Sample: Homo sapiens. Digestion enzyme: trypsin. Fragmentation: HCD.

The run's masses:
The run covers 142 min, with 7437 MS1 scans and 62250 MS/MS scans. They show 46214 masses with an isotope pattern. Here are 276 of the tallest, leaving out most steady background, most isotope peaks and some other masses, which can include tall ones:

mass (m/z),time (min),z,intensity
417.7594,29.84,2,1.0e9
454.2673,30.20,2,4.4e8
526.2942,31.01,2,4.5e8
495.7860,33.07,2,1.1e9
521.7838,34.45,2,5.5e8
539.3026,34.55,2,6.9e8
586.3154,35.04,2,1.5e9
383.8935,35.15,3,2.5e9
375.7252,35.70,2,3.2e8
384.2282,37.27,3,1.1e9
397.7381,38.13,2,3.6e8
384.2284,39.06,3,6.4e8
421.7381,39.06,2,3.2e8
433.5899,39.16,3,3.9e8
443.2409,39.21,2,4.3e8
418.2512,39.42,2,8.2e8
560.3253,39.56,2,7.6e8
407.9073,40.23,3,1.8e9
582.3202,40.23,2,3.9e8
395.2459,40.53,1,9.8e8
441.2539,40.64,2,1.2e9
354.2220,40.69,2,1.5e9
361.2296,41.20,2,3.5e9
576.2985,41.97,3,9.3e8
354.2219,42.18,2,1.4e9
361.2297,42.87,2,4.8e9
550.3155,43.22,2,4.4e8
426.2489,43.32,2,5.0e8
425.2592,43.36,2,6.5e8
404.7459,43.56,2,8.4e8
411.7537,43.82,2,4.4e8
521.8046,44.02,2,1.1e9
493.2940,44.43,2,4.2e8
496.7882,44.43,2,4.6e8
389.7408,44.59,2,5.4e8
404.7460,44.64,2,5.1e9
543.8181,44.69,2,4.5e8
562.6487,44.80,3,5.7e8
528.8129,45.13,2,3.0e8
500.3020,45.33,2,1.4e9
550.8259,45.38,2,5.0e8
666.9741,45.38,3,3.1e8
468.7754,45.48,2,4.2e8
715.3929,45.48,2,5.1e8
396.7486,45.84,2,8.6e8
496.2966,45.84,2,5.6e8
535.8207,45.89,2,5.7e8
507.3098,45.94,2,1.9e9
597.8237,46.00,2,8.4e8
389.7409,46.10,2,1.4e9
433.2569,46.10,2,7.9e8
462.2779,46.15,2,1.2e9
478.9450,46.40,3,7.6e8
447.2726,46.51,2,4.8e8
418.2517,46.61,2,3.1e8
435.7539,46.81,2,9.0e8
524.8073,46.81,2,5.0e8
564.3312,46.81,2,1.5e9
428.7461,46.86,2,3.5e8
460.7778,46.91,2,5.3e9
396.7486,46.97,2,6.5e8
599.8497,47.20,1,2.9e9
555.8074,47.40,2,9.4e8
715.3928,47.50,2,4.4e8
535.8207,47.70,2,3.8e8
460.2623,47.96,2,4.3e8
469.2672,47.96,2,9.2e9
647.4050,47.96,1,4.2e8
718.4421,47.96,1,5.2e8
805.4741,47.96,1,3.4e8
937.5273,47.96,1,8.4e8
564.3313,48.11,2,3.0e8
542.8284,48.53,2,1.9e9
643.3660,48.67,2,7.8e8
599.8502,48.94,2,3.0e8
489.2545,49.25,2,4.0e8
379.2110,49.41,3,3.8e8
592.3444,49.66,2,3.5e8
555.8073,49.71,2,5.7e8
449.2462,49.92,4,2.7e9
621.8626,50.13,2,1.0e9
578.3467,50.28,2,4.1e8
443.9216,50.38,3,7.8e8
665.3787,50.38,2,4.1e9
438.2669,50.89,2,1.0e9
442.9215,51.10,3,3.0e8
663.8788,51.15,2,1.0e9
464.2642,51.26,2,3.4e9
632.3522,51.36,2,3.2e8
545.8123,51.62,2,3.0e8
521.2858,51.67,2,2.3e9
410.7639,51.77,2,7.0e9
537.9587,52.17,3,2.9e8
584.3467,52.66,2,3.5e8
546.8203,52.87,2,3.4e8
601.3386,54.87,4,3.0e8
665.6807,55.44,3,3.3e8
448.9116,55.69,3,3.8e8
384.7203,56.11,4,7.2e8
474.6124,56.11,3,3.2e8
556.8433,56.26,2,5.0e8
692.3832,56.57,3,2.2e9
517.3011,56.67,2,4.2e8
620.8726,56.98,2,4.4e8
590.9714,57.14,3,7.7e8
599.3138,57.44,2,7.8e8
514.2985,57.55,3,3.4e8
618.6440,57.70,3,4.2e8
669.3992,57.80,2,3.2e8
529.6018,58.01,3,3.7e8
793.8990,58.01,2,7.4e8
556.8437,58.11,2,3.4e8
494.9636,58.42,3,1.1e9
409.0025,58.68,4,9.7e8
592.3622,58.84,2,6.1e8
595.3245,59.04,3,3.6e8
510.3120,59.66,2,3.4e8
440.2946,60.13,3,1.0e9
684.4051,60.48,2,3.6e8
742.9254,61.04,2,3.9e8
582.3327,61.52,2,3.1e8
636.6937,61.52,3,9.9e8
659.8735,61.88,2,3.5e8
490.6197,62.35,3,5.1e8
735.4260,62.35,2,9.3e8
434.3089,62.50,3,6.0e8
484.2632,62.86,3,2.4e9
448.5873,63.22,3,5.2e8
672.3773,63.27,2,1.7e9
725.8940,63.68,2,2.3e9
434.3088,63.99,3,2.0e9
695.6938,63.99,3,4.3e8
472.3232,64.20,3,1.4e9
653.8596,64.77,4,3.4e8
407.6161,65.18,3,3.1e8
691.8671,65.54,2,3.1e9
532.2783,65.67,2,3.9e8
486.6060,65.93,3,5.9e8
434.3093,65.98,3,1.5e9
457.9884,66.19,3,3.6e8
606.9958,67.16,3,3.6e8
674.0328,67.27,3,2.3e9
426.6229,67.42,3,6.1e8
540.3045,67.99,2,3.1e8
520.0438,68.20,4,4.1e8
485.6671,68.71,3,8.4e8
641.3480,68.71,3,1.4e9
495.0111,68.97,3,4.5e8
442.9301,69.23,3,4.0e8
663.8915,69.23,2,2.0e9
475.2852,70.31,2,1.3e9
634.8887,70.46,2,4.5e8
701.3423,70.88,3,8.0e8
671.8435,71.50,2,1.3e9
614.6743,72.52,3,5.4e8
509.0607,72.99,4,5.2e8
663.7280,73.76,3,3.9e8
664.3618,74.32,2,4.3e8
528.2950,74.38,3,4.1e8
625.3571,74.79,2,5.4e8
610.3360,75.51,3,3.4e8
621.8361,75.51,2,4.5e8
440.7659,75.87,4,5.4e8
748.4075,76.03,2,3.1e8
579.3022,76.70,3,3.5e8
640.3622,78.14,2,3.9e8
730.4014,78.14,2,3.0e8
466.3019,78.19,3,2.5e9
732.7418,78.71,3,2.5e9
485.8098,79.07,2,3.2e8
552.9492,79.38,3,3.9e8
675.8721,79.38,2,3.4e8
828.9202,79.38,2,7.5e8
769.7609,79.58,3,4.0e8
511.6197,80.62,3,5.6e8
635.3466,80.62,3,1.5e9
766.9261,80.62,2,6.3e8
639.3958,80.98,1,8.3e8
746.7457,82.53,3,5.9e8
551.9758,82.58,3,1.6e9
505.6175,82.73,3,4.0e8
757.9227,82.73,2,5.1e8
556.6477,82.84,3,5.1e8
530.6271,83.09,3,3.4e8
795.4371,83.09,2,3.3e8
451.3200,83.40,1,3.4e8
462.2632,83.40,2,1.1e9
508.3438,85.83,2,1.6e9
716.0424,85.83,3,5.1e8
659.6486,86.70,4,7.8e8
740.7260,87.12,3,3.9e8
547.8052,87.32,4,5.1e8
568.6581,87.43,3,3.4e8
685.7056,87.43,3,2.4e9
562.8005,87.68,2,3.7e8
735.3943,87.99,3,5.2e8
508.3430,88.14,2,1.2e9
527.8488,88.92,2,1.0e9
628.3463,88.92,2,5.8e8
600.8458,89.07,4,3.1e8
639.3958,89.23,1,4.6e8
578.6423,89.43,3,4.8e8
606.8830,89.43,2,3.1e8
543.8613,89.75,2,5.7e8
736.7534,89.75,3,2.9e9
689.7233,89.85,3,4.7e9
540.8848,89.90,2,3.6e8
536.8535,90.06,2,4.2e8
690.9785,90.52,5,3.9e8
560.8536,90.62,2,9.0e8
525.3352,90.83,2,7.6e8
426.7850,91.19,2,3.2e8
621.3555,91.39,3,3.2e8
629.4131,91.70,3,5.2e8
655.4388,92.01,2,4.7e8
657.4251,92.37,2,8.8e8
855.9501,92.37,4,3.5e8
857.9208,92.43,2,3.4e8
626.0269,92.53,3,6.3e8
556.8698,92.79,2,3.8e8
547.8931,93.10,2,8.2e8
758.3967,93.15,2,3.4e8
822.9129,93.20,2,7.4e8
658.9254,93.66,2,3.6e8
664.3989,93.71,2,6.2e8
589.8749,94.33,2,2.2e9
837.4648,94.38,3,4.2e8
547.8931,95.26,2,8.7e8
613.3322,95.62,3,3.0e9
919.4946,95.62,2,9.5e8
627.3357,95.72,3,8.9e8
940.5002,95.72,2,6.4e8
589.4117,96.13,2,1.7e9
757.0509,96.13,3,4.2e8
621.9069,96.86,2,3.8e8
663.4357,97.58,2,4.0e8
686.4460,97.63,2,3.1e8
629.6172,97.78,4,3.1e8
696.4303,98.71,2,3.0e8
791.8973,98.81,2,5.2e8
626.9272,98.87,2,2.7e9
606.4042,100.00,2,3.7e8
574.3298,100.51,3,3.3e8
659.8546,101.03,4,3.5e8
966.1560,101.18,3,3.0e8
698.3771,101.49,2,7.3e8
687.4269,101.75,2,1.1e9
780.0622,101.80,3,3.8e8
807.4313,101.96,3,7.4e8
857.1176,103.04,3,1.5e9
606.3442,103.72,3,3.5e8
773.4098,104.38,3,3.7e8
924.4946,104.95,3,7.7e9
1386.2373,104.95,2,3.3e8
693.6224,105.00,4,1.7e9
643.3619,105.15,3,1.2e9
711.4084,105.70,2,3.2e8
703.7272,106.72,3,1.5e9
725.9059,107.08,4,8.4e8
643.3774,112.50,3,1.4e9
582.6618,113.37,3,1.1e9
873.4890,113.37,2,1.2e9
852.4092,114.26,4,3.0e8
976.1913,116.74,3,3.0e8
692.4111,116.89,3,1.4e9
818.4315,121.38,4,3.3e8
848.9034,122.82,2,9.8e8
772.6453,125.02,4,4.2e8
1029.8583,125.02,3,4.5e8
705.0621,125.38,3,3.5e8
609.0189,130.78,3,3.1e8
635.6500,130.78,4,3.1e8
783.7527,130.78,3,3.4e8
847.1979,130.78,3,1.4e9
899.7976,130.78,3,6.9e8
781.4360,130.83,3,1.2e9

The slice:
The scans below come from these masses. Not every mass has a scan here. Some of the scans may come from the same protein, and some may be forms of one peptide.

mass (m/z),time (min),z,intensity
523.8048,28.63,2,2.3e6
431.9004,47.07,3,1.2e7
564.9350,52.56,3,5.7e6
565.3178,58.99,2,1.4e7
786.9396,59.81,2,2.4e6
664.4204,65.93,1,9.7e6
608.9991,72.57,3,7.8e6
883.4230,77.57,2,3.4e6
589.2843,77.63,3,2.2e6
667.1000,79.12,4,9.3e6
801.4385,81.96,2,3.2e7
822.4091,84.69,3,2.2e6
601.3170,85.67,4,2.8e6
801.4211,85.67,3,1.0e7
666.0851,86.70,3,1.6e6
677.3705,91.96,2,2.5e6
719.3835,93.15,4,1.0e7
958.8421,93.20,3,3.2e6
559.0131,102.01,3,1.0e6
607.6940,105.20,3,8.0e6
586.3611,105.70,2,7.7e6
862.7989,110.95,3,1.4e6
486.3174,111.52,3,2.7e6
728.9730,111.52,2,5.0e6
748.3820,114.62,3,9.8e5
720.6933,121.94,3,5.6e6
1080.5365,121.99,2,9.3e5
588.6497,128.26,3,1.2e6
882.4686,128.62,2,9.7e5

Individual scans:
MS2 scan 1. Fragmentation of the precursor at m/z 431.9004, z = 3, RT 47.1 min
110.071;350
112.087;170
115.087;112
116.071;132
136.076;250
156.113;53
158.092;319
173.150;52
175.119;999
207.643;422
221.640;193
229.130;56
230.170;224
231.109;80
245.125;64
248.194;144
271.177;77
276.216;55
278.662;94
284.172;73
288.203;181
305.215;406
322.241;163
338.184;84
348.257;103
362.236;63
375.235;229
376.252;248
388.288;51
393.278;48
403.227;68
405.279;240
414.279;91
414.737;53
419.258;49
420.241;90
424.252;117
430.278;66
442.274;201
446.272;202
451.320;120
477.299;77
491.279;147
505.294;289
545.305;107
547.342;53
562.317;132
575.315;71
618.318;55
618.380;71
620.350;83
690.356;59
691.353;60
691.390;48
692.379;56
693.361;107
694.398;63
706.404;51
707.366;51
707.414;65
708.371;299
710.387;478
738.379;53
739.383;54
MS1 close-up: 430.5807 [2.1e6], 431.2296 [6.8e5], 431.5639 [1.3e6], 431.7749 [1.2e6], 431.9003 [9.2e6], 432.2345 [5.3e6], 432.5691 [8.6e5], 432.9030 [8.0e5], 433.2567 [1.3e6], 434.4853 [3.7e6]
Assigned peaks: {"y1 +R": 175.119, "y2 +L": 288.203, "y4 +GT": 446.272, "y5 +E": 575.315, "y6 +Y": 738.379, "b1 +(+304.21)-H": 442.274, "b1++": 221.640, "b2++ +N": 278.662, "y1-NH3": 158.092, "y2-NH3": 271.177, "a1": 414.279, "a3": 691.390, "imm(H)": 110.071, "imm(R-NH3)": 112.087, "imm(Y)": 136.076, "whole tag": 305.215}
Likeliest peptide: (+304.21)-HNYEGTLR (0.98)
Source protein: Ubiquitin carboxyl-terminal hydrolase 7 (USP7, Q93009)

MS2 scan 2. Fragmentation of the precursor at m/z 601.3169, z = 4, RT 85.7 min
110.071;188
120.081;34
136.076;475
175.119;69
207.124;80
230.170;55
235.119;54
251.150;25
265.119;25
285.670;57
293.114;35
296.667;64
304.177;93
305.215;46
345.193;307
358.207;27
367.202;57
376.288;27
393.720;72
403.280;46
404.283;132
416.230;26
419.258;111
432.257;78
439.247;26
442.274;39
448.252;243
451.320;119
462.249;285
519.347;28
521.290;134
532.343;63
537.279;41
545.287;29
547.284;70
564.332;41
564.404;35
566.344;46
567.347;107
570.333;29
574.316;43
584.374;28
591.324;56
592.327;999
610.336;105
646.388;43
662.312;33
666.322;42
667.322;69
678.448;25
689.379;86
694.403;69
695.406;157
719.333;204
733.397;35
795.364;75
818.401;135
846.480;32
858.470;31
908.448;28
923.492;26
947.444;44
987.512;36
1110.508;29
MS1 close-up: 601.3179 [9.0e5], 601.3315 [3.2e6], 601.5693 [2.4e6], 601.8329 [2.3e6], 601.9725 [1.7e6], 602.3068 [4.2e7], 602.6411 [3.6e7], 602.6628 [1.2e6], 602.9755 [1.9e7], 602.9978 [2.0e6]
Assigned peaks: {"y1 +K(+304.21)": 451.320, "y2 +L": 564.404, "y3 +N": 678.448, "b1 +(+304.21)-H": 442.274, "b2 +Q": 570.333, "b2++": 285.670, "b3 +Y": 733.397, "b3++": 367.202, "b4 +I": 846.480, "b6++ +NE": 545.287, "b8++ +DE": 667.322, "y7-NH3++": 591.324, "y12-NH3++": 908.448, "imm(H)": 110.071, "imm(Y)": 136.076, "whole tag": 305.215}
Likeliest peptide: (+304.21)-HQYINEDEYEVNLK(+304.21) (0.99)
Source protein: Ubiquitin carboxyl-terminal hydrolase 7 (USP7, Q93009)

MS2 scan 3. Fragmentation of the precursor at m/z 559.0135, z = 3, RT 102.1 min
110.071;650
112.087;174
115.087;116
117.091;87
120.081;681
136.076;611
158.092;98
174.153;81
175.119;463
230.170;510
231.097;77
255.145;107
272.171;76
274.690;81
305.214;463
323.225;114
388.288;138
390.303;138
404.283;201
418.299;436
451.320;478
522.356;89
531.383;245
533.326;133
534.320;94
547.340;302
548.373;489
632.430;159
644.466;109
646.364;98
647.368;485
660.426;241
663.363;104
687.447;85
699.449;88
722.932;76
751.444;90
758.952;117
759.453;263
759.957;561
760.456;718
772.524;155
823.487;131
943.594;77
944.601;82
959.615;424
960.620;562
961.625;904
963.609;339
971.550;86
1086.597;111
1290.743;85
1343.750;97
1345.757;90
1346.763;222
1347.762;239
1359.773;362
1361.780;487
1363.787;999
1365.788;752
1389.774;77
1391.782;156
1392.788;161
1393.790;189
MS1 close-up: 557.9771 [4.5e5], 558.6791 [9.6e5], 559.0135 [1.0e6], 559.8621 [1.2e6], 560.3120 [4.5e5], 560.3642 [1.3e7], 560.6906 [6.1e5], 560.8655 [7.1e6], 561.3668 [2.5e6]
Assigned peaks: {"y1 +K(+304.21)": 451.320, "y2 +P": 548.373, "y2++": 274.690, "b1 +(+304.21)-L": 418.299, "b2 +E": 547.340, "b3 +L": 660.426, "b4 +Y": 823.487, "y3-NH3": 687.447, "a1": 390.303, "a3": 632.430, "imm(R-NH3)": 112.087, "imm(F)": 120.081, "imm(Y)": 136.076, "whole tag": 305.214}
Likeliest peptide: (+304.21)-LELYFRPK(+304.21) with an M+1 precursor (0.99)
Source protein: General transcription factor 3C polypeptide 5 (GTF3C5, Q9Y5Q8)

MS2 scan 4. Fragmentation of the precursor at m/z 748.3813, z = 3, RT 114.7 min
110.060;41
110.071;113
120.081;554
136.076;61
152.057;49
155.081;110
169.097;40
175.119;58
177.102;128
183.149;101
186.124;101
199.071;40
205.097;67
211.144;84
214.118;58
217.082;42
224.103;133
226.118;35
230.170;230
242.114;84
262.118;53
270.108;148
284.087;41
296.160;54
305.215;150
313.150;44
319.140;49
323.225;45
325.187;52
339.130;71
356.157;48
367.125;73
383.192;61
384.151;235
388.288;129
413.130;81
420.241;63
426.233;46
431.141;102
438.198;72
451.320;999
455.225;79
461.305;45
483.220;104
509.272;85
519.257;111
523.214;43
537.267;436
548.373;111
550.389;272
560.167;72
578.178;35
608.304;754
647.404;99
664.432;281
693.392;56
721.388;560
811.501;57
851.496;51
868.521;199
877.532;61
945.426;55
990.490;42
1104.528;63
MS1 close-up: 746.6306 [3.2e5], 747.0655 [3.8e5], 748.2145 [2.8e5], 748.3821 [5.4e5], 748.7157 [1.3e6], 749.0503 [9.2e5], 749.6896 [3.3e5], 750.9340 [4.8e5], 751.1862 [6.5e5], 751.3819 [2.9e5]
Assigned peaks: no assignments
Likeliest peptide: unassigned

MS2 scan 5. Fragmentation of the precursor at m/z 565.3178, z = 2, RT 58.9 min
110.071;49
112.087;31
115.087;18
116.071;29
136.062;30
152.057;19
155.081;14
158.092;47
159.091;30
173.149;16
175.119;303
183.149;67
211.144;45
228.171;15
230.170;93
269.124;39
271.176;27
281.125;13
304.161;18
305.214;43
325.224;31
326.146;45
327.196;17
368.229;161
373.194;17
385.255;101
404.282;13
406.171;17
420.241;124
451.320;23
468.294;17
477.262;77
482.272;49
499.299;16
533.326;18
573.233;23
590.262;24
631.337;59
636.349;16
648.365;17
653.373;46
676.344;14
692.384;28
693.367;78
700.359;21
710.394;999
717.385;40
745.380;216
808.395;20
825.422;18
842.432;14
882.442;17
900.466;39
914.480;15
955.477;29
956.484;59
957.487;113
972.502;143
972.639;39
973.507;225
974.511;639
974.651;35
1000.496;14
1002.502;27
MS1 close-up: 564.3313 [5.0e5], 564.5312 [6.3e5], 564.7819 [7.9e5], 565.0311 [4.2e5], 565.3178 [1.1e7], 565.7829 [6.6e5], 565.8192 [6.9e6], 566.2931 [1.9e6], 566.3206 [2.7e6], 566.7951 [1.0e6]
Assigned peaks: {"y1 +R": 175.119, "y3 +PL": 385.255, "y4 +N": 499.299, "y6 +PG": 653.373, "y7 +G": 710.394, "b1 +(+304.21)-D": 420.241, "b2 +G": 477.262, "b4 +PG": 631.337, "b5 +N": 745.380, "b6 +P": 842.432, "y1-NH3": 158.092, "y2-NH3": 271.176, "y3-NH3": 368.229, "y4-NH3": 482.272, "y6-NH3": 636.349, "y7-NH3": 693.367, "a5": 717.385, "internal GP": 155.081, "internal PL-CO": 183.149, "internal PL": 211.144, "internal PGN": 269.124, "internal GPGN": 326.146, "imm(R-NH3)": 112.087, "whole tag": 305.214}
Likeliest peptide: (+304.21)-DGPGNPLR (0.99)
Source protein: Ubiquitin carboxyl-terminal hydrolase 7 (USP7, Q93009)

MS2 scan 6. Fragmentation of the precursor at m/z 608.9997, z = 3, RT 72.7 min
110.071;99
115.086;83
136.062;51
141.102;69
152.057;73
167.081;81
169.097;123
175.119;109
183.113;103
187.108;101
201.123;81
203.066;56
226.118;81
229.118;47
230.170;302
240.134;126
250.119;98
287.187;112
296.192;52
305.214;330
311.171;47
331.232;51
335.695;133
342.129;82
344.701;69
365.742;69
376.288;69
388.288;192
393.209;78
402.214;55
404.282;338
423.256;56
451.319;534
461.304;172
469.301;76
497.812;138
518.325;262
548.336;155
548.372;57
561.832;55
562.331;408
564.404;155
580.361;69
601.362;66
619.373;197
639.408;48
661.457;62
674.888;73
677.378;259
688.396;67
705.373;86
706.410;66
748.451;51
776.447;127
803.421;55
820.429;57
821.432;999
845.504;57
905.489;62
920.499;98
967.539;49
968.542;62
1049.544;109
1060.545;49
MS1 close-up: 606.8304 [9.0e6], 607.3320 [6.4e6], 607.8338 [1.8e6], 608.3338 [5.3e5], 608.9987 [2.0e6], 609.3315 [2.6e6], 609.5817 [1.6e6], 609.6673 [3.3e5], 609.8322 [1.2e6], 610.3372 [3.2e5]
Assigned peaks: no assignments
Likeliest peptide: not identified

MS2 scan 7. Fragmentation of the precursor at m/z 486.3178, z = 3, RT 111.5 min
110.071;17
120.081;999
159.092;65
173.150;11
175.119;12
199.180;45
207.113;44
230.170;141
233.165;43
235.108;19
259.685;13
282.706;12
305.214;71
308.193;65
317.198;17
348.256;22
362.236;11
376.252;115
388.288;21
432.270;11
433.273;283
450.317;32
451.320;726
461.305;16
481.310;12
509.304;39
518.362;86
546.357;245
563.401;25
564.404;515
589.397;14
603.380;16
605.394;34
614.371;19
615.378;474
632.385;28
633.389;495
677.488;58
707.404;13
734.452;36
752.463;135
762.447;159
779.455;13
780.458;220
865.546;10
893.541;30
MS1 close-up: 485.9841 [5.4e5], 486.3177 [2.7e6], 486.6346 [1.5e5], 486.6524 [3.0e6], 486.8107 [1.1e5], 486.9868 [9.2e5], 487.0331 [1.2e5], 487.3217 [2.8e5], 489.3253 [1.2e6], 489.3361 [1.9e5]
Assigned peaks: {"y1 +K(+304.21)": 451.320, "y2 +I": 564.404, "y2++": 282.706, "y3 +I": 677.488, "b1 +(+304.21)-A": 376.252, "b2 +G": 433.273, "b3 +I": 546.357, "b4 +S": 633.389, "b5 +F": 780.458, "b6 +I": 893.541, "b4-H2O": 615.378, "b5-H2O": 762.447, "a1": 348.256, "a3": 518.362, "a4": 605.394, "a5": 752.463, "a6": 865.546, "internal SF-CO": 207.113, "internal SF": 235.108, "imm(F)": 120.081, "whole tag": 305.214}
Likeliest peptide: (+304.21)-AGISFIIK(+304.21) (0.99)
Source protein: General transcription factor II-I (GTF2I, P78347)

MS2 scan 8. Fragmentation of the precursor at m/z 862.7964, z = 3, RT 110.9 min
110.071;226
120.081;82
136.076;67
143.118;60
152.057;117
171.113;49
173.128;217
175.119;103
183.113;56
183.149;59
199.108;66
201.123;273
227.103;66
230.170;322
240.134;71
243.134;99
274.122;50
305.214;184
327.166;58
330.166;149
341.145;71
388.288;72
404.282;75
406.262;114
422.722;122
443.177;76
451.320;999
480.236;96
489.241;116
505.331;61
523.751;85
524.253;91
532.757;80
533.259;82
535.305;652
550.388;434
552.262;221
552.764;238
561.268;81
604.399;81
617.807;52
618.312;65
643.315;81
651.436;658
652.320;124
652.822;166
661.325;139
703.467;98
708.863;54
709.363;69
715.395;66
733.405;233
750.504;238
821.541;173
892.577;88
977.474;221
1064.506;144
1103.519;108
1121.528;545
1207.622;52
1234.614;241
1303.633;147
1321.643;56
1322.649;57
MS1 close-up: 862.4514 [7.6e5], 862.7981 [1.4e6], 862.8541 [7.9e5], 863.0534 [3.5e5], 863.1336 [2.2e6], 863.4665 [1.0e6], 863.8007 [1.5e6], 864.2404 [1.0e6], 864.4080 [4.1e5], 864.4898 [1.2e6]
Assigned peaks: {"y1 +K(+304.21)": 451.320, "y2 +V": 550.388, "y3 +T": 651.436, "y4 +V": 750.504, "y5 +A": 821.541, "y6 +A": 892.577, "b1 +(+304.21)-T": 406.262, "b2 +E": 535.305, "b4 +PT": 733.405, "b6 +ED": 977.474, "b7 +S": 1064.506, "b8 +G": 1121.528, "b9 +I": 1234.614, "b10 +S": 1321.643, "b4-H2O": 715.395, "b8-H2O": 1103.519, "b10-H2O": 1303.633, "internal GI-CO": 143.118, "internal GI": 171.113, "internal IS-CO": 173.128, "internal IS-H2O": 183.113, "internal PT": 199.108, "internal IS": 201.123, "internal EP": 227.103, "internal LE": 243.134, "internal MAA": 274.122, "internal SLE": 330.166, "internal PTED": 443.177, "whole tag": 305.214, "b10 isotope": 1322.649}
Likeliest peptide: (+304.21)-TEPTEDSGISLEMAAVTVK(+304.21) (0.99)
Source protein: General transcription factor II-I (GTF2I, P78347)

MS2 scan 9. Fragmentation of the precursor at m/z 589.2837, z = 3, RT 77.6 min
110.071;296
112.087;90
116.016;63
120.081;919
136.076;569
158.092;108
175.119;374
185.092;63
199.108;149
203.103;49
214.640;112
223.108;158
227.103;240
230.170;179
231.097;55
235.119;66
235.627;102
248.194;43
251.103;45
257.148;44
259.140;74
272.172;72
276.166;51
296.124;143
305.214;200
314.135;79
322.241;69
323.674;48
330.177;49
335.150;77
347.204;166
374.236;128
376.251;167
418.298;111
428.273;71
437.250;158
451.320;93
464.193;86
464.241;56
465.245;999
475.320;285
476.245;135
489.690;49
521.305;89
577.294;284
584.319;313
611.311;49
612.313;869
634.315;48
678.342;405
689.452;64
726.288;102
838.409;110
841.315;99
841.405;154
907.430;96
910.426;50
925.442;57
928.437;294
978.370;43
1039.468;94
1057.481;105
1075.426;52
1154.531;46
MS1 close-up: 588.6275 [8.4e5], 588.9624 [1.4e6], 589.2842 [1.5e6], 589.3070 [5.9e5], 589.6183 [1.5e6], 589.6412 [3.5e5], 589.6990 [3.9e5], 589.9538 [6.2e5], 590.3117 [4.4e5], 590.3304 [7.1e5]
Assigned peaks: {"y1 +R": 175.119, "y2 +T": 276.166, "y3 +A": 347.204, "y4 +E": 476.245, "y5 +T": 577.294, "y6 +T": 678.342, "y7 +Y": 841.405, "y8 +S": 928.437, "y9 +E": 1057.481, "y10 +P": 1154.531, "b1 +(+304.21)-C(+57.02)": 465.245, "b2 +F": 612.313, "b4 +PE": 838.409, "b5 +S": 925.442, "y1-NH3": 158.092, "y2-NH3": 259.140, "y3-NH3": 330.177, "y8-H2O": 910.426, "y9-H2O": 1039.468, "b5-H2O": 907.430, "a1": 437.250, "a2": 584.319, "internal TT-H2O": 185.092, "internal PE-CO": 199.108, "internal TT": 203.103, "internal SY-CO": 223.108, "internal PE": 227.103, "internal TE": 231.097, "internal SY": 251.103, "internal PES-H2O": 296.124, "internal PES": 314.135, "imm(R-NH3)": 112.087, "imm(F)": 120.081, "imm(Y)": 136.076, "whole tag": 305.214}
Likeliest peptide: (+304.21)-C(+57.02)FPESYTTEATR (0.99)
Source protein: Bleomycin hydrolase (BLMH, Q13867)
Likely interfering peptide: (+304.21)-AVITPHDFDEC(+57.02)R, 3+, precursor 588.63. Ions: y2 335.150, y3 464.193, b2 475.320, b4 689.452, y5 726.288, y6 841.315, y7 978.370, y8 1075.426

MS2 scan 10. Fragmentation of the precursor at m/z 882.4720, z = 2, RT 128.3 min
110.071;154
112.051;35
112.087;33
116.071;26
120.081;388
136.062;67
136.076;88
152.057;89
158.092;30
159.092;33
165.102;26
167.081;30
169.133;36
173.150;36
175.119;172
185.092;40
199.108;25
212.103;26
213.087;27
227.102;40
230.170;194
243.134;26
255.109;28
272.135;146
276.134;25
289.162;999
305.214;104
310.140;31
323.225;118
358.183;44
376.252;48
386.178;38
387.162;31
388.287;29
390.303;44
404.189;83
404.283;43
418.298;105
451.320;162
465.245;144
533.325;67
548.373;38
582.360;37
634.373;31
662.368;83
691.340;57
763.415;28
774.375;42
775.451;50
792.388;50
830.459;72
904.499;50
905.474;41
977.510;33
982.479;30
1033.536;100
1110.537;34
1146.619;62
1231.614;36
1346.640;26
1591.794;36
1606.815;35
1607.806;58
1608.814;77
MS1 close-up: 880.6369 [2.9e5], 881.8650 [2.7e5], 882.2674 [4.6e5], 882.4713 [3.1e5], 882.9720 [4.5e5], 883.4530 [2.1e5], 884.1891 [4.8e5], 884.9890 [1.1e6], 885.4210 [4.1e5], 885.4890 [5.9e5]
Assigned peaks: {"y1 +R": 175.119, "y2 +N": 289.162, "y3 +N(+0.98)": 404.189, "y10": 1231.614, "y11 +D": 1346.640, "b1 +(+304.21)-L": 418.298, "b2 +D": 533.325, "b3 +E": 662.368, "b4 +L": 775.451, "b5 +E": 904.499, "b6 +E": 1033.536, "b7 +L": 1146.619, "y1-NH3": 158.092, "y2-NH3": 272.135, "y3-H2O": 386.178, "y3-NH3": 387.162, "a1": 390.303, "a3": 634.373, "internal EL": 243.134, "imm(R-NH3)": 112.087, "whole tag": 305.214}
Likeliest peptide: (+304.21)-LDELEELLTN(+0.98)NR (0.99)
Source protein: NADH dehydrogenase [ubiquinone] iron-sulfur protein 2, mitochondrial (NDUFS2, O75306)

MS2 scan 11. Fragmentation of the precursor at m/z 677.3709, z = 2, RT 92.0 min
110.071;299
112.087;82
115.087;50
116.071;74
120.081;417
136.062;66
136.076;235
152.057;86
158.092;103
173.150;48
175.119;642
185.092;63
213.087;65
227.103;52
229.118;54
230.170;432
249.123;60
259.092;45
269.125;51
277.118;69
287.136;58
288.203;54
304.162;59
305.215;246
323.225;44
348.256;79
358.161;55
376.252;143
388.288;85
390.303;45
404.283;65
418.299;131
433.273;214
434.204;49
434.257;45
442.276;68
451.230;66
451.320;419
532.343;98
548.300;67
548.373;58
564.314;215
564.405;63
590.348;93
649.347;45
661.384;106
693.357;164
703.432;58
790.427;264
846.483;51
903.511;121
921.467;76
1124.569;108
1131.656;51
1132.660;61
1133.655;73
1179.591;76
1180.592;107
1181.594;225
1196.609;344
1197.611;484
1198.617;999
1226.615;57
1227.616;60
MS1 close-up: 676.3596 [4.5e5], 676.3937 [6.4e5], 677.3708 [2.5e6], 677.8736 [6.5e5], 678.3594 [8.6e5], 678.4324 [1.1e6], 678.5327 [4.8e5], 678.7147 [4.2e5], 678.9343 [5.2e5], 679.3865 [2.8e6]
Assigned peaks: {"y1 +R": 175.119, "y2 +E": 304.162, "y3 +F": 451.230, "y4 +L": 564.314, "y5 +E": 693.357, "y7 +VE": 921.467, "b1 +(+304.21)-Q": 433.273, "b2 +V": 532.343, "b3 +E": 661.384, "b4 +E": 790.427, "b5 +L": 903.511, "y1-NH3": 158.092, "y2-NH3": 287.136, "y3-NH3": 434.204, "internal VEE": 358.161, "imm(R-NH3)": 112.087, "imm(F)": 120.081, "whole tag": 305.215}
Likeliest peptide: (+304.21)-QVEELFER (0.99)
Source protein: General transcription factor II-I (GTF2I, P78347)

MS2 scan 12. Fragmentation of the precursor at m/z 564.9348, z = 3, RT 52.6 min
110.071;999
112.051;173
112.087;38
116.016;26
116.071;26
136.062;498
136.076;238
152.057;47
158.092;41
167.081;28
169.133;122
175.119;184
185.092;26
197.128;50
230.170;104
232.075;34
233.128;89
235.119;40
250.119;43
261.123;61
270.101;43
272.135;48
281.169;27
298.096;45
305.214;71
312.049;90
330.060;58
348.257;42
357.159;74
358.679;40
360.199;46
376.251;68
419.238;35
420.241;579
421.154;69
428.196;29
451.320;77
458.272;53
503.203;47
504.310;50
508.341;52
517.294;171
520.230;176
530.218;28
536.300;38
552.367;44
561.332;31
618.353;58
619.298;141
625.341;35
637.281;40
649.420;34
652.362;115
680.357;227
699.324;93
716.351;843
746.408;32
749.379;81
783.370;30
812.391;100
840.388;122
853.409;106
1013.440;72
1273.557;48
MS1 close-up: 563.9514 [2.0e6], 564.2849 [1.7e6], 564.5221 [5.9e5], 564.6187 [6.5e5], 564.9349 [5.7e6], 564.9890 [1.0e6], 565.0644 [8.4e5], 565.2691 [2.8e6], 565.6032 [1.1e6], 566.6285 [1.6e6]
Assigned peaks: {"y1 +R": 175.119, "y3 +AN": 360.199, "y4 +C(+57.02)": 520.230, "y5 +V": 619.298, "y6 +P": 716.351, "y6++": 358.679, "y7 +H": 853.409, "y8 +C(+57.02)": 1013.440, "y10 +PY": 1273.557, "y10++": 637.281, "b1 +(+304.21)-D": 420.241, "b2 +P": 517.294, "b3 +Y": 680.357, "b4 +C(+57.02)": 840.388, "y1-NH3": 158.092, "y2-NH3": 272.135, "y4-NH3": 503.203, "y6-NH3": 699.324, "a3": 652.362, "a4": 812.391, "internal PV-CO": 169.133, "internal PV": 197.128, "internal C(+57.02)A": 232.075, "internal PY-CO": 233.128, "internal HP": 235.119, "internal PY": 261.123, "internal C(+57.02)H-CO": 270.101, "internal C(+57.02)H": 298.096, "internal PVC(+57.02)": 357.159, "internal PYC(+57.02)": 421.154, "internal PVC(+57.02)A": 428.196, "imm(H)": 110.071, "imm(R-NH3)": 112.087, "imm(Y)": 136.076, "whole tag": 305.214}
Likeliest peptide: (+304.21)-DPYC(+57.02)HPVC(+57.02)ANR (0.99)
Source protein: General transcription factor 3C polypeptide 5 (GTF3C5, Q9Y5Q8)

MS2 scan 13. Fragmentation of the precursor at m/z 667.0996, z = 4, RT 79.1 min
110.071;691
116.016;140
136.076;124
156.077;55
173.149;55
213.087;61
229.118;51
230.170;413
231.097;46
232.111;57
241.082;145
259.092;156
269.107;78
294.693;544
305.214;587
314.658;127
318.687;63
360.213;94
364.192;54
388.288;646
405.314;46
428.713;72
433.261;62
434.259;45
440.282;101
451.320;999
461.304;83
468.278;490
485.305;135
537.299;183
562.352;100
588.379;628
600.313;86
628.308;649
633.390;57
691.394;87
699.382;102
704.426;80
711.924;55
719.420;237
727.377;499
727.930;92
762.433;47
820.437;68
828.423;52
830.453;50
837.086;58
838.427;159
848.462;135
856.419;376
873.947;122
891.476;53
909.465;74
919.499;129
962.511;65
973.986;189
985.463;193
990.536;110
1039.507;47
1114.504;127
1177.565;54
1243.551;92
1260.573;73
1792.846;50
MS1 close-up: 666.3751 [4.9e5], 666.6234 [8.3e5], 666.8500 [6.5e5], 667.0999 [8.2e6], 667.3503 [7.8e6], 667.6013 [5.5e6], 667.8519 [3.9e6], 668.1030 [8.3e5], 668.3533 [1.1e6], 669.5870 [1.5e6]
Assigned peaks: {"y1 +K(+304.21)": 451.320, "y2 +H": 588.379, "y2++": 294.693, "y3 +M": 719.420, "y3++": 360.213, "y4 +E": 848.462, "y5 +A": 919.499, "y6 +A": 990.536, "y7++ +K(+304.21)": 711.924, "b1 +(+304.21)-Y": 468.278, "b2 +C(+57.02)": 628.308, "b3 +V": 727.377, "b4 +E": 856.419, "b5 +E": 985.463, "b6 +E": 1114.504, "b7 +E": 1243.551, "b8++ +K(+304.21)": 838.427, "b9++ +A": 873.947, "b10++ +A": 909.465, "b11++ +E": 973.986, "b12++ +M": 1039.507, "y4-H2O": 830.453, "a1": 440.282, "a2": 600.313, "a3": 699.382, "a4": 828.423, "internal VE": 229.118, "internal EE-CO": 231.097, "internal EE-H2O": 241.082, "internal EE": 259.092, "internal MH": 269.107, "internal EK(+304.21)": 562.352, "internal EK(+304.21)A": 633.390, "internal EEK(+304.21)": 691.394, "internal EK(+304.21)AA": 704.426, "internal EEK(+304.21)A": 762.433, "internal EEEK(+304.21)": 820.437, "imm(H)": 110.071, "imm(Y)": 136.076, "whole tag": 305.214}
Likeliest peptide: (+304.21)-YC(+57.02)VEEEEK(+304.21)AAEMHK(+304.21) (0.99)
Source protein: General transcription factor II-I (GTF2I, P78347)

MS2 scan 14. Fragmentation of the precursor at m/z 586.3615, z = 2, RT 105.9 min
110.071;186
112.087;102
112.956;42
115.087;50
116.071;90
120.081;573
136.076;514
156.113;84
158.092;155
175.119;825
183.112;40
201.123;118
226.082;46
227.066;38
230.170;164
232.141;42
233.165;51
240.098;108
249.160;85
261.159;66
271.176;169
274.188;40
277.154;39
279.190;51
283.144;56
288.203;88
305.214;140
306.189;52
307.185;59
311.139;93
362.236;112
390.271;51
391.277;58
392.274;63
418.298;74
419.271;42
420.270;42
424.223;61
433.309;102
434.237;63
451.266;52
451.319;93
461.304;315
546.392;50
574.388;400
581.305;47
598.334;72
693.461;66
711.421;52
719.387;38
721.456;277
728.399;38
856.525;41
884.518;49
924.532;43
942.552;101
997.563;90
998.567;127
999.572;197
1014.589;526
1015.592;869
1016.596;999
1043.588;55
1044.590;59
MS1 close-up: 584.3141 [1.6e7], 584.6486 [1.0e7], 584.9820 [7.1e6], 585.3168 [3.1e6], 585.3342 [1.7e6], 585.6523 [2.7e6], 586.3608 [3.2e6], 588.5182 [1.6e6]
Assigned peaks: {"y1 +R": 175.119, "y2 +L": 288.203, "y3 +Y": 451.266, "y4 +F": 598.334, "y5 +I": 711.421, "b1 +(+304.21)-G": 362.236, "b2 +V": 461.304, "b3 +I": 574.388, "b4 +F": 721.456, "b5 +Y": 884.518, "y1-NH3": 158.092, "y2-NH3": 271.176, "y3-NH3": 434.237, "y4-NH3": 581.305, "a2": 433.309, "a3": 546.392, "a4": 693.461, "a5": 856.525, "internal IF-CO": 233.165, "internal YL-CO": 249.160, "internal IF": 261.159, "internal YL": 277.154, "internal FY-CO": 283.144, "internal FY": 311.139, "internal IFY": 424.223, "imm(R-NH3)": 112.087, "imm(F)": 120.081, "imm(Y)": 136.076, "whole tag": 305.214}
Likeliest peptide: (+304.21)-GVIFYLR (0.99)
Source protein: Apoptosis-inducing factor 1, mitochondrial (AIFM1, O95831)

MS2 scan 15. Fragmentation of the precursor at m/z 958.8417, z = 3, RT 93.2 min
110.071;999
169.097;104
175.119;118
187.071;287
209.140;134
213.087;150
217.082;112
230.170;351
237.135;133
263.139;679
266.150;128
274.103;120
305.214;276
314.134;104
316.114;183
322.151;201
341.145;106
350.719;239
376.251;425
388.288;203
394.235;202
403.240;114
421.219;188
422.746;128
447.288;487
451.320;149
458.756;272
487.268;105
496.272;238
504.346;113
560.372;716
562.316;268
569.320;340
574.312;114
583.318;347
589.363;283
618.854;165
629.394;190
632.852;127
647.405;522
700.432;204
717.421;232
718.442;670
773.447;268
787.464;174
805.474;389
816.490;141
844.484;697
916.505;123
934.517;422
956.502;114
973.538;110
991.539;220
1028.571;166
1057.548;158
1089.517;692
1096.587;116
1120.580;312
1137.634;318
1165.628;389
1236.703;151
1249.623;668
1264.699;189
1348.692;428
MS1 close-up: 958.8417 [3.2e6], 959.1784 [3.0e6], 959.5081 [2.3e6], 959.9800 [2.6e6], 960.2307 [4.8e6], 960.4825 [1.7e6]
Assigned peaks: {"y2 +PF": 263.139, "b1 +(+304.21)-A": 376.251, "b2 +A": 447.288, "b3 +L": 560.372, "b4 +S": 647.405, "b5 +A": 718.442, "b6 +S": 805.474, "b7 +E": 934.517, "b8 +G": 991.539, "b9 +E": 1120.580, "b10 +E": 1249.623, "b11 +V": 1348.692, "b16++": 1096.587, "b4-H2O": 629.394, "b5-H2O": 700.432, "b6-H2O": 787.464, "b7-H2O": 916.505, "internal AP": 169.097, "internal EG": 187.071, "internal HV-CO": 209.140, "internal SE": 217.082, "internal HV": 237.135, "internal SEG": 274.103, "internal EGE": 316.114, "internal PSH": 322.151, "internal PQD": 341.145, "internal PSHV": 421.219, "internal K(+304.21)A": 504.346, "internal PQDK(+304.21)": 773.447, "internal PQDK(+304.21)A": 844.484, "imm(H)": 110.071, "whole tag": 305.214}
Likeliest peptide: (+304.21)-AALSASEGEEVPQDK(+304.21)APSHVPF (0.99)
Source protein: Apoptosis-inducing factor 1, mitochondrial (AIFM1, O95831)

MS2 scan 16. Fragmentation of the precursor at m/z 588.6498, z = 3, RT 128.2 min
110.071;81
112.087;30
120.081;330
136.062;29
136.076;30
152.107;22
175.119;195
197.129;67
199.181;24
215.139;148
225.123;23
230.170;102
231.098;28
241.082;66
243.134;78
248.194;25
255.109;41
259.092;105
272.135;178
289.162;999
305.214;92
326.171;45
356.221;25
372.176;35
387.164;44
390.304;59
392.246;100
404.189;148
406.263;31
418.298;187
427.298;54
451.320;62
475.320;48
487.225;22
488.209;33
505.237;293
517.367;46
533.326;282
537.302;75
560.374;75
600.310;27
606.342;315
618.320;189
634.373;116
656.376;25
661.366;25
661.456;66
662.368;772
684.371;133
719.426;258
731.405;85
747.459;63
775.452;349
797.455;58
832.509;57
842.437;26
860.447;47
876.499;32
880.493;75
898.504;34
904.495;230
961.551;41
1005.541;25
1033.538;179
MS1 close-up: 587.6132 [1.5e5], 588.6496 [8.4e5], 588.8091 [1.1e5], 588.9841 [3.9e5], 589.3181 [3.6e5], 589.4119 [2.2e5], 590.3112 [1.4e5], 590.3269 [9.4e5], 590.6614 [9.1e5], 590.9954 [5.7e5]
The same neutral mass as scan 10, in a different charge state and at about the same time. Shared peaks include that scan's b2, b3, b4, b5, b6, y1, y2 and y3.
Assigned peaks: {"y1 +R": 175.119, "y2 +N": 289.162, "y3 +N(+0.98)": 404.189, "y4 +T": 505.237, "y5 +L": 618.320, "y6 +L": 731.405, "y7 +E": 860.447, "b1 +(+304.21)-L": 418.298, "b2 +D": 533.326, "b3 +E": 662.368, "b4 +L": 775.452, "b5 +E": 904.495, "b6 +E": 1033.538, "y2-NH3": 272.135, "y3-NH3": 387.164, "y4-H2O": 487.225, "y4-NH3": 488.209, "y5-H2O": 600.310, "y7-H2O": 842.437, "a1": 390.304, "a3": 634.373, "a4": 747.459, "a5": 876.499, "a6": 1005.541, "internal LT-H2O": 197.129, "internal LT": 215.139, "internal EL-H2O": 225.123, "internal EE-CO": 231.098, "internal EE-H2O": 241.082, "internal EL": 243.134, "internal EE": 259.092, "internal ELL": 356.221, "internal ELE": 372.176, "imm(R-NH3)": 112.087, "whole tag": 305.214}
Likeliest peptide: (+304.21)-LDELEELLTN(+0.98)NR (0.99)
Source protein: NADH dehydrogenase [ubiquinone] iron-sulfur protein 2, mitochondrial (NDUFS2, O75306)

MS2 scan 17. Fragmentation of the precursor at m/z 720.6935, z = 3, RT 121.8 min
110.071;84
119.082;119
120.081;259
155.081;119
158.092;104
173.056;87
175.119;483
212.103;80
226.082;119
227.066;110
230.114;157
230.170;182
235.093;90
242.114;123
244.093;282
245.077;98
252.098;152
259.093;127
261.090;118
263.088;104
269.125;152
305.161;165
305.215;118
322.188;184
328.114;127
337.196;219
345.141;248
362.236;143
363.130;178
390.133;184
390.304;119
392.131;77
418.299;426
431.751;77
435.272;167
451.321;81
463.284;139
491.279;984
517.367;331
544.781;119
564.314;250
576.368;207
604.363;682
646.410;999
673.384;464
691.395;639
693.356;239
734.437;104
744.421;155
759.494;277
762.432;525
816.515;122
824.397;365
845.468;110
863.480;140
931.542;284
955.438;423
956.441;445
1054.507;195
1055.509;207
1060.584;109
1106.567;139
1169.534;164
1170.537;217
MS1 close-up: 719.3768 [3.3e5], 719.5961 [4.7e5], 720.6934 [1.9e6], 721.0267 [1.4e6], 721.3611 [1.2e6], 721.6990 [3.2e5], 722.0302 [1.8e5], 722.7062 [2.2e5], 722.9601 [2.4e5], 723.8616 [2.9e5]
Assigned peaks: {"y1 +R": 175.119, "y2 +F": 322.188, "y3 +I": 435.272, "y4 +E": 564.314, "y5 +E": 693.356, "y6 +M": 824.397, "y7 +M": 955.438, "y8 +V": 1054.507, "y9 +D": 1169.534, "b1 +(+304.21)-G": 362.236, "b2 +E": 491.279, "b3 +I": 604.363, "b4 +S": 691.395, "b5 +A": 762.432, "b6 +T": 863.480, "b8 +QD": 1106.567, "y1-NH3": 158.092, "y2-NH3": 305.161, "b4-H2O": 673.384, "b5-H2O": 744.421, "b6-H2O": 845.468, "a2": 463.284, "a3": 576.368, "a5": 734.437, "internal TQ-H2O": 212.103, "internal TQ": 230.114, "internal MM-CO": 235.093, "internal QD": 244.093, "internal EE": 259.093, "internal ME": 261.090, "internal MM": 263.088, "internal TQD": 345.141, "internal MEE": 390.133, "internal MME": 392.131, "imm(F)": 120.081, "whole tag": 305.215, "y7 isotope": 956.441, "y8 isotope": 1055.509, "y9 isotope": 1170.537}
Likeliest peptide: (+304.21)-GEISATQDVMMEEIFR (0.99)
Source protein: Bleomycin hydrolase (BLMH, Q13867)

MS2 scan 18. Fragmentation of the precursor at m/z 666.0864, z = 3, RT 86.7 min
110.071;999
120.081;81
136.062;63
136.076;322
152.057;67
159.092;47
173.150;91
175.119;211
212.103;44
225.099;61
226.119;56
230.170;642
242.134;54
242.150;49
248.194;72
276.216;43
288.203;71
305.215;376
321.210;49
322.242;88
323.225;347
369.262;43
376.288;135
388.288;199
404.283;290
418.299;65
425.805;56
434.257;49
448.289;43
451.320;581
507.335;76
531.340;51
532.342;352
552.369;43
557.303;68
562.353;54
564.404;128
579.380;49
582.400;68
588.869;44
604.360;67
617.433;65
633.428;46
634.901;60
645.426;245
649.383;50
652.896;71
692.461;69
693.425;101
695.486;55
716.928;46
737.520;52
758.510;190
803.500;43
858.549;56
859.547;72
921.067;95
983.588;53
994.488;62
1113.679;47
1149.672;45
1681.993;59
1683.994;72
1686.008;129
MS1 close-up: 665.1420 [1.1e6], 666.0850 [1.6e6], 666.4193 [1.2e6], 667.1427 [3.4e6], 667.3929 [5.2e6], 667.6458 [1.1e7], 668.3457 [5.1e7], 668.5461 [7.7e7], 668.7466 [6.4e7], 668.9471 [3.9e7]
Assigned peaks: {"y1 +K(+304.21)": 451.320, "y2 +L": 564.404, "y3 +Q": 692.461, "y5 +YQ": 983.588, "b1 +(+304.21)-K(+304.21)": 737.520, "b1++": 369.262, "b2++ +L": 425.805, "b3++ +Y": 507.335, "b4++ +Y": 588.869, "b5++ +Q": 652.896, "b6++ +Q": 716.928, "y4-NH3": 803.500, "imm(Y)": 136.076, "whole tag": 305.215}
Likeliest peptide: (+304.21)-K(+304.21)LYYQQLK(+304.21) (0.99)
Source protein: Ubiquitin carboxyl-terminal hydrolase 7 (USP7, Q93009)

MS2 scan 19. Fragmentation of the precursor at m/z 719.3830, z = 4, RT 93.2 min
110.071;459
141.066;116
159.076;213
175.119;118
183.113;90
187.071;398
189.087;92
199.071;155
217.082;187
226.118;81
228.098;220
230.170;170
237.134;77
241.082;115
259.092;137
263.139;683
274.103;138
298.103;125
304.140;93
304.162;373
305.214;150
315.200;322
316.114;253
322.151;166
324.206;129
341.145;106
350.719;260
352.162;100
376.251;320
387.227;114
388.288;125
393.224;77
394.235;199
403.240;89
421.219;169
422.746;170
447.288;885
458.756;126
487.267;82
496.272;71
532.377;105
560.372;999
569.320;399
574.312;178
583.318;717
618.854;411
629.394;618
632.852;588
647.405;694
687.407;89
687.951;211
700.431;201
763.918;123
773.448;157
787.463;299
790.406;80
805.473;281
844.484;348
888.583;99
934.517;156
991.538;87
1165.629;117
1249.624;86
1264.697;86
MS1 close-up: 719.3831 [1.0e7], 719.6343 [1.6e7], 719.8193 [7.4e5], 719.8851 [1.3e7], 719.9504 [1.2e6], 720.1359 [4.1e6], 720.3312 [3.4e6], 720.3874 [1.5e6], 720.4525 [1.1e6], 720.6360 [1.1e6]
Same neutral mass as scan 15, in a different charge state and at about the same time. Shared peaks include that scan's b2, b3, b4, b6, b7, b8, b10 and y2.
Assigned peaks: {"y2 +PF": 263.139, "y11++": 763.918, "b1 +(+304.21)-A": 376.251, "b2 +A": 447.288, "b3 +L": 560.372, "b4 +S": 647.405, "b6 +AS": 805.473, "b7 +E": 934.517, "b8 +G": 991.538, "b10 +EE": 1249.624, "b4-H2O": 629.394, "b5-H2O": 700.431, "b6-H2O": 787.463, "a3": 532.377, "internal SEG": 274.103, "internal EGE-H2O": 298.103, "internal PSH-H2O": 304.140, "internal EGE": 316.114, "internal PSH": 322.151, "internal PQD": 341.145, "internal PSHV": 421.219, "internal PQDK(+304.21)": 773.448, "internal PQDK(+304.21)A": 844.484, "imm(H)": 110.071, "whole tag": 305.214}
Likeliest peptide: (+304.21)-AALSASEGEEVPQDK(+304.21)APSHVPF (0.90)
Source protein: Apoptosis-inducing factor 1, mitochondrial (AIFM1, O95831)

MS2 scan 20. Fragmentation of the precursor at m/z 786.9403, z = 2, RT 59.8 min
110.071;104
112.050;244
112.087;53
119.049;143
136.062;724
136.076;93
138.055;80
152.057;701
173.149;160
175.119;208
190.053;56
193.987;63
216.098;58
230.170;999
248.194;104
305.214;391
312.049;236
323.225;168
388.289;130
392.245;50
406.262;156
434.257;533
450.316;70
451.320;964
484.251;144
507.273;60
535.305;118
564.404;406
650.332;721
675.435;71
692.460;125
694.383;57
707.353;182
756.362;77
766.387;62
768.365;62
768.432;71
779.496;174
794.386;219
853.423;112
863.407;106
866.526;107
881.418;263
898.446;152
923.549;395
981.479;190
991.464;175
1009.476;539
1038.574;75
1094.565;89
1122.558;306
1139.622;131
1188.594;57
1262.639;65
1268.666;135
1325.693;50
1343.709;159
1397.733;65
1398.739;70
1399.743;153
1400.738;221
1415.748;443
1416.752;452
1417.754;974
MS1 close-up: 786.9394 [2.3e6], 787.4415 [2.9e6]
Assigned peaks: {"y1 +K(+304.21)": 451.320, "y2 +I": 564.404, "y3 +Q": 692.460, "y4 +S": 779.496, "y5 +S": 866.526, "y6 +G": 923.549, "y7 +D": 1038.574, "y8 +T": 1139.622, "b1 +(+304.21)-E": 434.257, "b2 +T": 535.305, "b3 +D": 650.332, "b4 +G": 707.353, "b5 +S": 794.386, "b6 +S": 881.418, "b7 +Q": 1009.476, "b8 +I": 1122.558, "y3-NH3": 675.435, "b6-H2O": 863.407, "b7-H2O": 991.464, "a1": 406.262, "a5": 766.387, "a6": 853.423, "a7": 981.479, "a8": 1094.565, "whole tag": 305.214}
Likeliest peptide: (+304.21)-ETDGSSQIK(+304.21) (0.99)
Source protein: General transcription factor II-I (GTF2I, P78347)

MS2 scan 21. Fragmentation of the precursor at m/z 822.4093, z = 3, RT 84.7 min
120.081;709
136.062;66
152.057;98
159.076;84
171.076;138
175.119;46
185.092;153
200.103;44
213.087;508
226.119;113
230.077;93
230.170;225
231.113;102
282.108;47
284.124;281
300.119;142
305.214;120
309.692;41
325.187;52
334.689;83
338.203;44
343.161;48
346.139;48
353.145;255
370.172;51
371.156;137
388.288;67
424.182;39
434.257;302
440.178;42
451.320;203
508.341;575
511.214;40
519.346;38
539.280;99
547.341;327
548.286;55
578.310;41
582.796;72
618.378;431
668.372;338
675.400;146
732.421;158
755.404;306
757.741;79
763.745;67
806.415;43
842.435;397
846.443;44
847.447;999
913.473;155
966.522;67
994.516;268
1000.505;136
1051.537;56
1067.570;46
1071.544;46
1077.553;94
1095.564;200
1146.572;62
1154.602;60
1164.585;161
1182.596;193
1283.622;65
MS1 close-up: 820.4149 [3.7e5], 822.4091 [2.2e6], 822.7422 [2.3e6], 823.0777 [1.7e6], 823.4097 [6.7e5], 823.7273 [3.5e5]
Assigned peaks: {"y1 +K(+304.21)": 451.320, "y2 +G": 508.341, "y3 +C(+57.02)": 668.372, "y3++": 334.689, "y4 +S": 755.404, "y5 +S": 842.435, "y6 +A": 913.473, "y7 +S": 1000.505, "y8 +A": 1071.544, "y10 +PD": 1283.622, "b1 +(+304.21)-E": 434.257, "b2 +L": 547.341, "b3 +A": 618.378, "b4 +G": 675.400, "b5 +G": 732.421, "b6 +D": 847.447, "b7 +F": 994.516, "b8 +T": 1095.564, "b9 +S": 1182.596, "b8-H2O": 1077.553, "b9-H2O": 1164.585, "a2": 519.346, "a7": 966.522, "a8": 1067.570, "a9": 1154.602, "internal AS": 159.076, "internal SP": 185.092, "internal PD": 213.087, "internal GGD": 230.077, "internal SPD-H2O": 282.108, "internal PDA": 284.124, "internal SPD": 300.119, "internal SPDA": 371.156, "imm(F)": 120.081, "whole tag": 305.214}
Likeliest peptide: (+304.21)-ELAGGDFTSPDASASSC(+57.02)GK(+304.21) (0.99)
Source protein: Neurabin-1 (PPP1R9A, Q9ULJ8)

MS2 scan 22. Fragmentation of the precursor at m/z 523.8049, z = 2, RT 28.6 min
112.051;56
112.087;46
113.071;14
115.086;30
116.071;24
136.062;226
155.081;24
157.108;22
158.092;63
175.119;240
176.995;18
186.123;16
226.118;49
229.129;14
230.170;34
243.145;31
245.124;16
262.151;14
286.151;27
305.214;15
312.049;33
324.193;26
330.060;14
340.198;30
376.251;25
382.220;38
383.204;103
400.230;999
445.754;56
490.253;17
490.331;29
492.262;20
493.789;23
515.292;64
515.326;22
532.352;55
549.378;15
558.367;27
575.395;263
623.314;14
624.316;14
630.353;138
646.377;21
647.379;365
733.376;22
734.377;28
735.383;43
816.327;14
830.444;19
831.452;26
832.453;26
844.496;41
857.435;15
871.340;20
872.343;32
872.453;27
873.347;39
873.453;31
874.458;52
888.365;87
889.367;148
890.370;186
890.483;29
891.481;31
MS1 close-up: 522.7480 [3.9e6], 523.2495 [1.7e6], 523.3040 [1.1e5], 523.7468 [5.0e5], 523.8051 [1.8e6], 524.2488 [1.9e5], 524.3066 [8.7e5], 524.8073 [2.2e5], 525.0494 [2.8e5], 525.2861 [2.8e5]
Assigned peaks: {"y1 +R": 175.119, "y4 +PGA": 400.230, "b1 +(+304.21)-A": 376.251, "b2 +R": 532.352, "b3 +D": 647.379, "y1-H2O": 157.108, "y1-NH3": 158.092, "y2-NH3": 229.129, "y3-NH3": 286.151, "y4-H2O": 382.220, "y4-NH3": 383.204, "b2-NH3": 515.326, "b3-NH3": 630.353, "precursor-NH3++": 515.292, "internal PG": 155.081, "internal PGA": 226.118, "imm(R-NH3)": 112.087, "whole tag": 305.214}
Likeliest peptide: (+304.21)-ARDPGAR (0.75)
Source protein: Apoptosis-inducing factor 1, mitochondrial (AIFM1, O95831), if the peptide is right

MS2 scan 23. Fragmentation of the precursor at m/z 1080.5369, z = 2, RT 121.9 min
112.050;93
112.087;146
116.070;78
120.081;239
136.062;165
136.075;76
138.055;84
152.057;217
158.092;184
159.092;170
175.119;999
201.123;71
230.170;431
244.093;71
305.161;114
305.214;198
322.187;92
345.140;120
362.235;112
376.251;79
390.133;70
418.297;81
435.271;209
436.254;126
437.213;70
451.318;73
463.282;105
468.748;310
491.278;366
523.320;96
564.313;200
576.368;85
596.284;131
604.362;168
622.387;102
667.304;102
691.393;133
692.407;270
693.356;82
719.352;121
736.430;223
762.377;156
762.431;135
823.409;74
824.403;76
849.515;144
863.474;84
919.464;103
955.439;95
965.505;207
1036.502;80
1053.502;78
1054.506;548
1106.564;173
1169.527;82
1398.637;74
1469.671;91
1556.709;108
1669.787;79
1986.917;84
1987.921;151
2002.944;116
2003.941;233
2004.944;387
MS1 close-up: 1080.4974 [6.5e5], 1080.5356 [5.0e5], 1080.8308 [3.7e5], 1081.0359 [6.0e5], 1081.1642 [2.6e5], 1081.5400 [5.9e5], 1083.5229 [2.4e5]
Same neutral mass as scan 17, at another charge and at about the same time. Recurring here: that scan's y2, y3, y4, y5, y6, y7, y8 and y9.
Assigned peaks: {"y1 +R": 175.119, "y2 +F": 322.187, "y3 +I": 435.271, "y4 +E": 564.313, "y5 +E": 693.356, "y6 +M": 824.403, "y7 +M": 955.439, "y8 +V": 1054.506, "y9 +D": 1169.527, "y11 +TQ": 1398.637, "y12 +A": 1469.671, "y13 +S": 1556.709, "y14 +I": 1669.787, "b1 +(+304.21)-G": 362.235, "b2 +E": 491.278, "b3 +I": 604.362, "b4 +S": 691.393, "b5 +A": 762.431, "b6 +T": 863.474, "b8 +QD": 1106.564, "y1-NH3": 158.092, "y2-NH3": 305.161, "y8-H2O": 1036.502, "a2": 463.282, "a3": 576.368, "internal IS": 201.123, "internal QD": 244.093, "internal TQD": 345.140, "internal MEE": 390.133, "imm(R-NH3)": 112.087, "imm(F)": 120.081, "whole tag": 305.214}
Likeliest peptide: (+304.21)-GEISATQDVMMEEIFR (0.99)
Source protein: Bleomycin hydrolase (BLMH, Q13867)
Likely interfering peptide: (+304.21)-MC(+57.02)INTEWGAFGDDGSLEDIRTEFDR, 3+, precursor 1080.16. Ions: y3 437.213, b2 596.284, y5 667.304, b4 823.409, b6 1053.502

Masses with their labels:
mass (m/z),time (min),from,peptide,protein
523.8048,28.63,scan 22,(+304.21)-ARDPGAR (uncertain),"AIFM1, if the peptide is right"
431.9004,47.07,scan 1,(+304.21)-HNYEGTLR,USP7
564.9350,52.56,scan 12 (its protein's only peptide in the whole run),(+304.21)-DPYC(+57.02)HPVC(+57.02)ANR,GTF3C5 (rests on one peptide)
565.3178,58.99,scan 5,(+304.21)-DGPGNPLR,USP7
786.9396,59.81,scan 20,(+304.21)-ETDGSSQIK(+304.21),GTF2I
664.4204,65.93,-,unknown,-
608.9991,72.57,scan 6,unknown,-
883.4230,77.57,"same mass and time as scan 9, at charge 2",(+304.21)-C(+57.02)FPESYTTEATR,BLMH
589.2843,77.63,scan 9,(+304.21)-C(+57.02)FPESYTTEATR,BLMH
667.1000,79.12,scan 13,(+304.21)-YC(+57.02)VEEEEK(+304.21)AAEMHK(+304.21),GTF2I
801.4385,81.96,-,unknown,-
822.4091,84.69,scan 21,(+304.21)-ELAGGDFTSPDASASSC(+57.02)GK(+304.21),PPP1R9A
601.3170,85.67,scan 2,(+304.21)-HQYINEDEYEVNLK(+304.21),USP7
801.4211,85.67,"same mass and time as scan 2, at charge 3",(+304.21)-HQYINEDEYEVNLK(+304.21),USP7
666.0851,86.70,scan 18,(+304.21)-K(+304.21)LYYQQLK(+304.21),USP7
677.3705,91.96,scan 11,(+304.21)-QVEELFER,GTF2I
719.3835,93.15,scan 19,(+304.21)-AALSASEGEEVPQDK(+304.21)APSHVPF,AIFM1
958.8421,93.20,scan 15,(+304.21)-AALSASEGEEVPQDK(+304.21)APSHVPF,AIFM1
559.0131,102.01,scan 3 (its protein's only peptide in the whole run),(+304.21)-LELYFRPK(+304.21) with an M+1 precursor,GTF3C5 (rests on one peptide)
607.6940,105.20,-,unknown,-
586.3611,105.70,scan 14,(+304.21)-GVIFYLR,AIFM1
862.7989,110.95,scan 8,(+304.21)-TEPTEDSGISLEMAAVTVK(+304.21),GTF2I
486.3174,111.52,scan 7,(+304.21)-AGISFIIK(+304.21),GTF2I
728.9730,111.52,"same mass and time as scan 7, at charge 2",(+304.21)-AGISFIIK(+304.21),GTF2I
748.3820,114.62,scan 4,unknown,-
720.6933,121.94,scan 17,(+304.21)-GEISATQDVMMEEIFR,BLMH
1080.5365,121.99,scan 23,(+304.21)-GEISATQDVMMEEIFR,BLMH
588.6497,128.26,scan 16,(+304.21)-LDELEELLTN(+0.98)NR,NDUFS2
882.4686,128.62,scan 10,(+304.21)-LDELEELLTN(+0.98)NR,NDUFS2

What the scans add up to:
- Scans 1, 2, 5 and 18: 4 peptides of Ubiquitin carboxyl-terminal hydrolase 7 (USP7, Q93009). These scans cover residues 847-862, 875-882 and 1048-1061 of its 1102 residues.
- Scans 3 and 12: 2 peptides of General transcription factor 3C polypeptide 5 (GTF3C5, Q9Y5Q8). These scans cover residues 60-78 of its 519 residues.
- Scans 7, 8, 11, 13 and 20: 5 peptides of General transcription factor II-I (GTF2I, P78347). These scans cover residues 79-92, 178-185, 222-240, 364-371 and 983-991 of its 998 residues.
- Scans 9, 17 and 23: 2 peptides of Bleomycin hydrolase (BLMH, Q13867). These scans cover residues 164-175 and 203-218 of its 455 residues.
- Scans 14, 15 and 19: 2 peptides of Apoptosis-inducing factor 1, mitochondrial (AIFM1, O95831). These scans cover residues 113-134 and 563-569 of its 613 residues. Scan 22 may belong here too.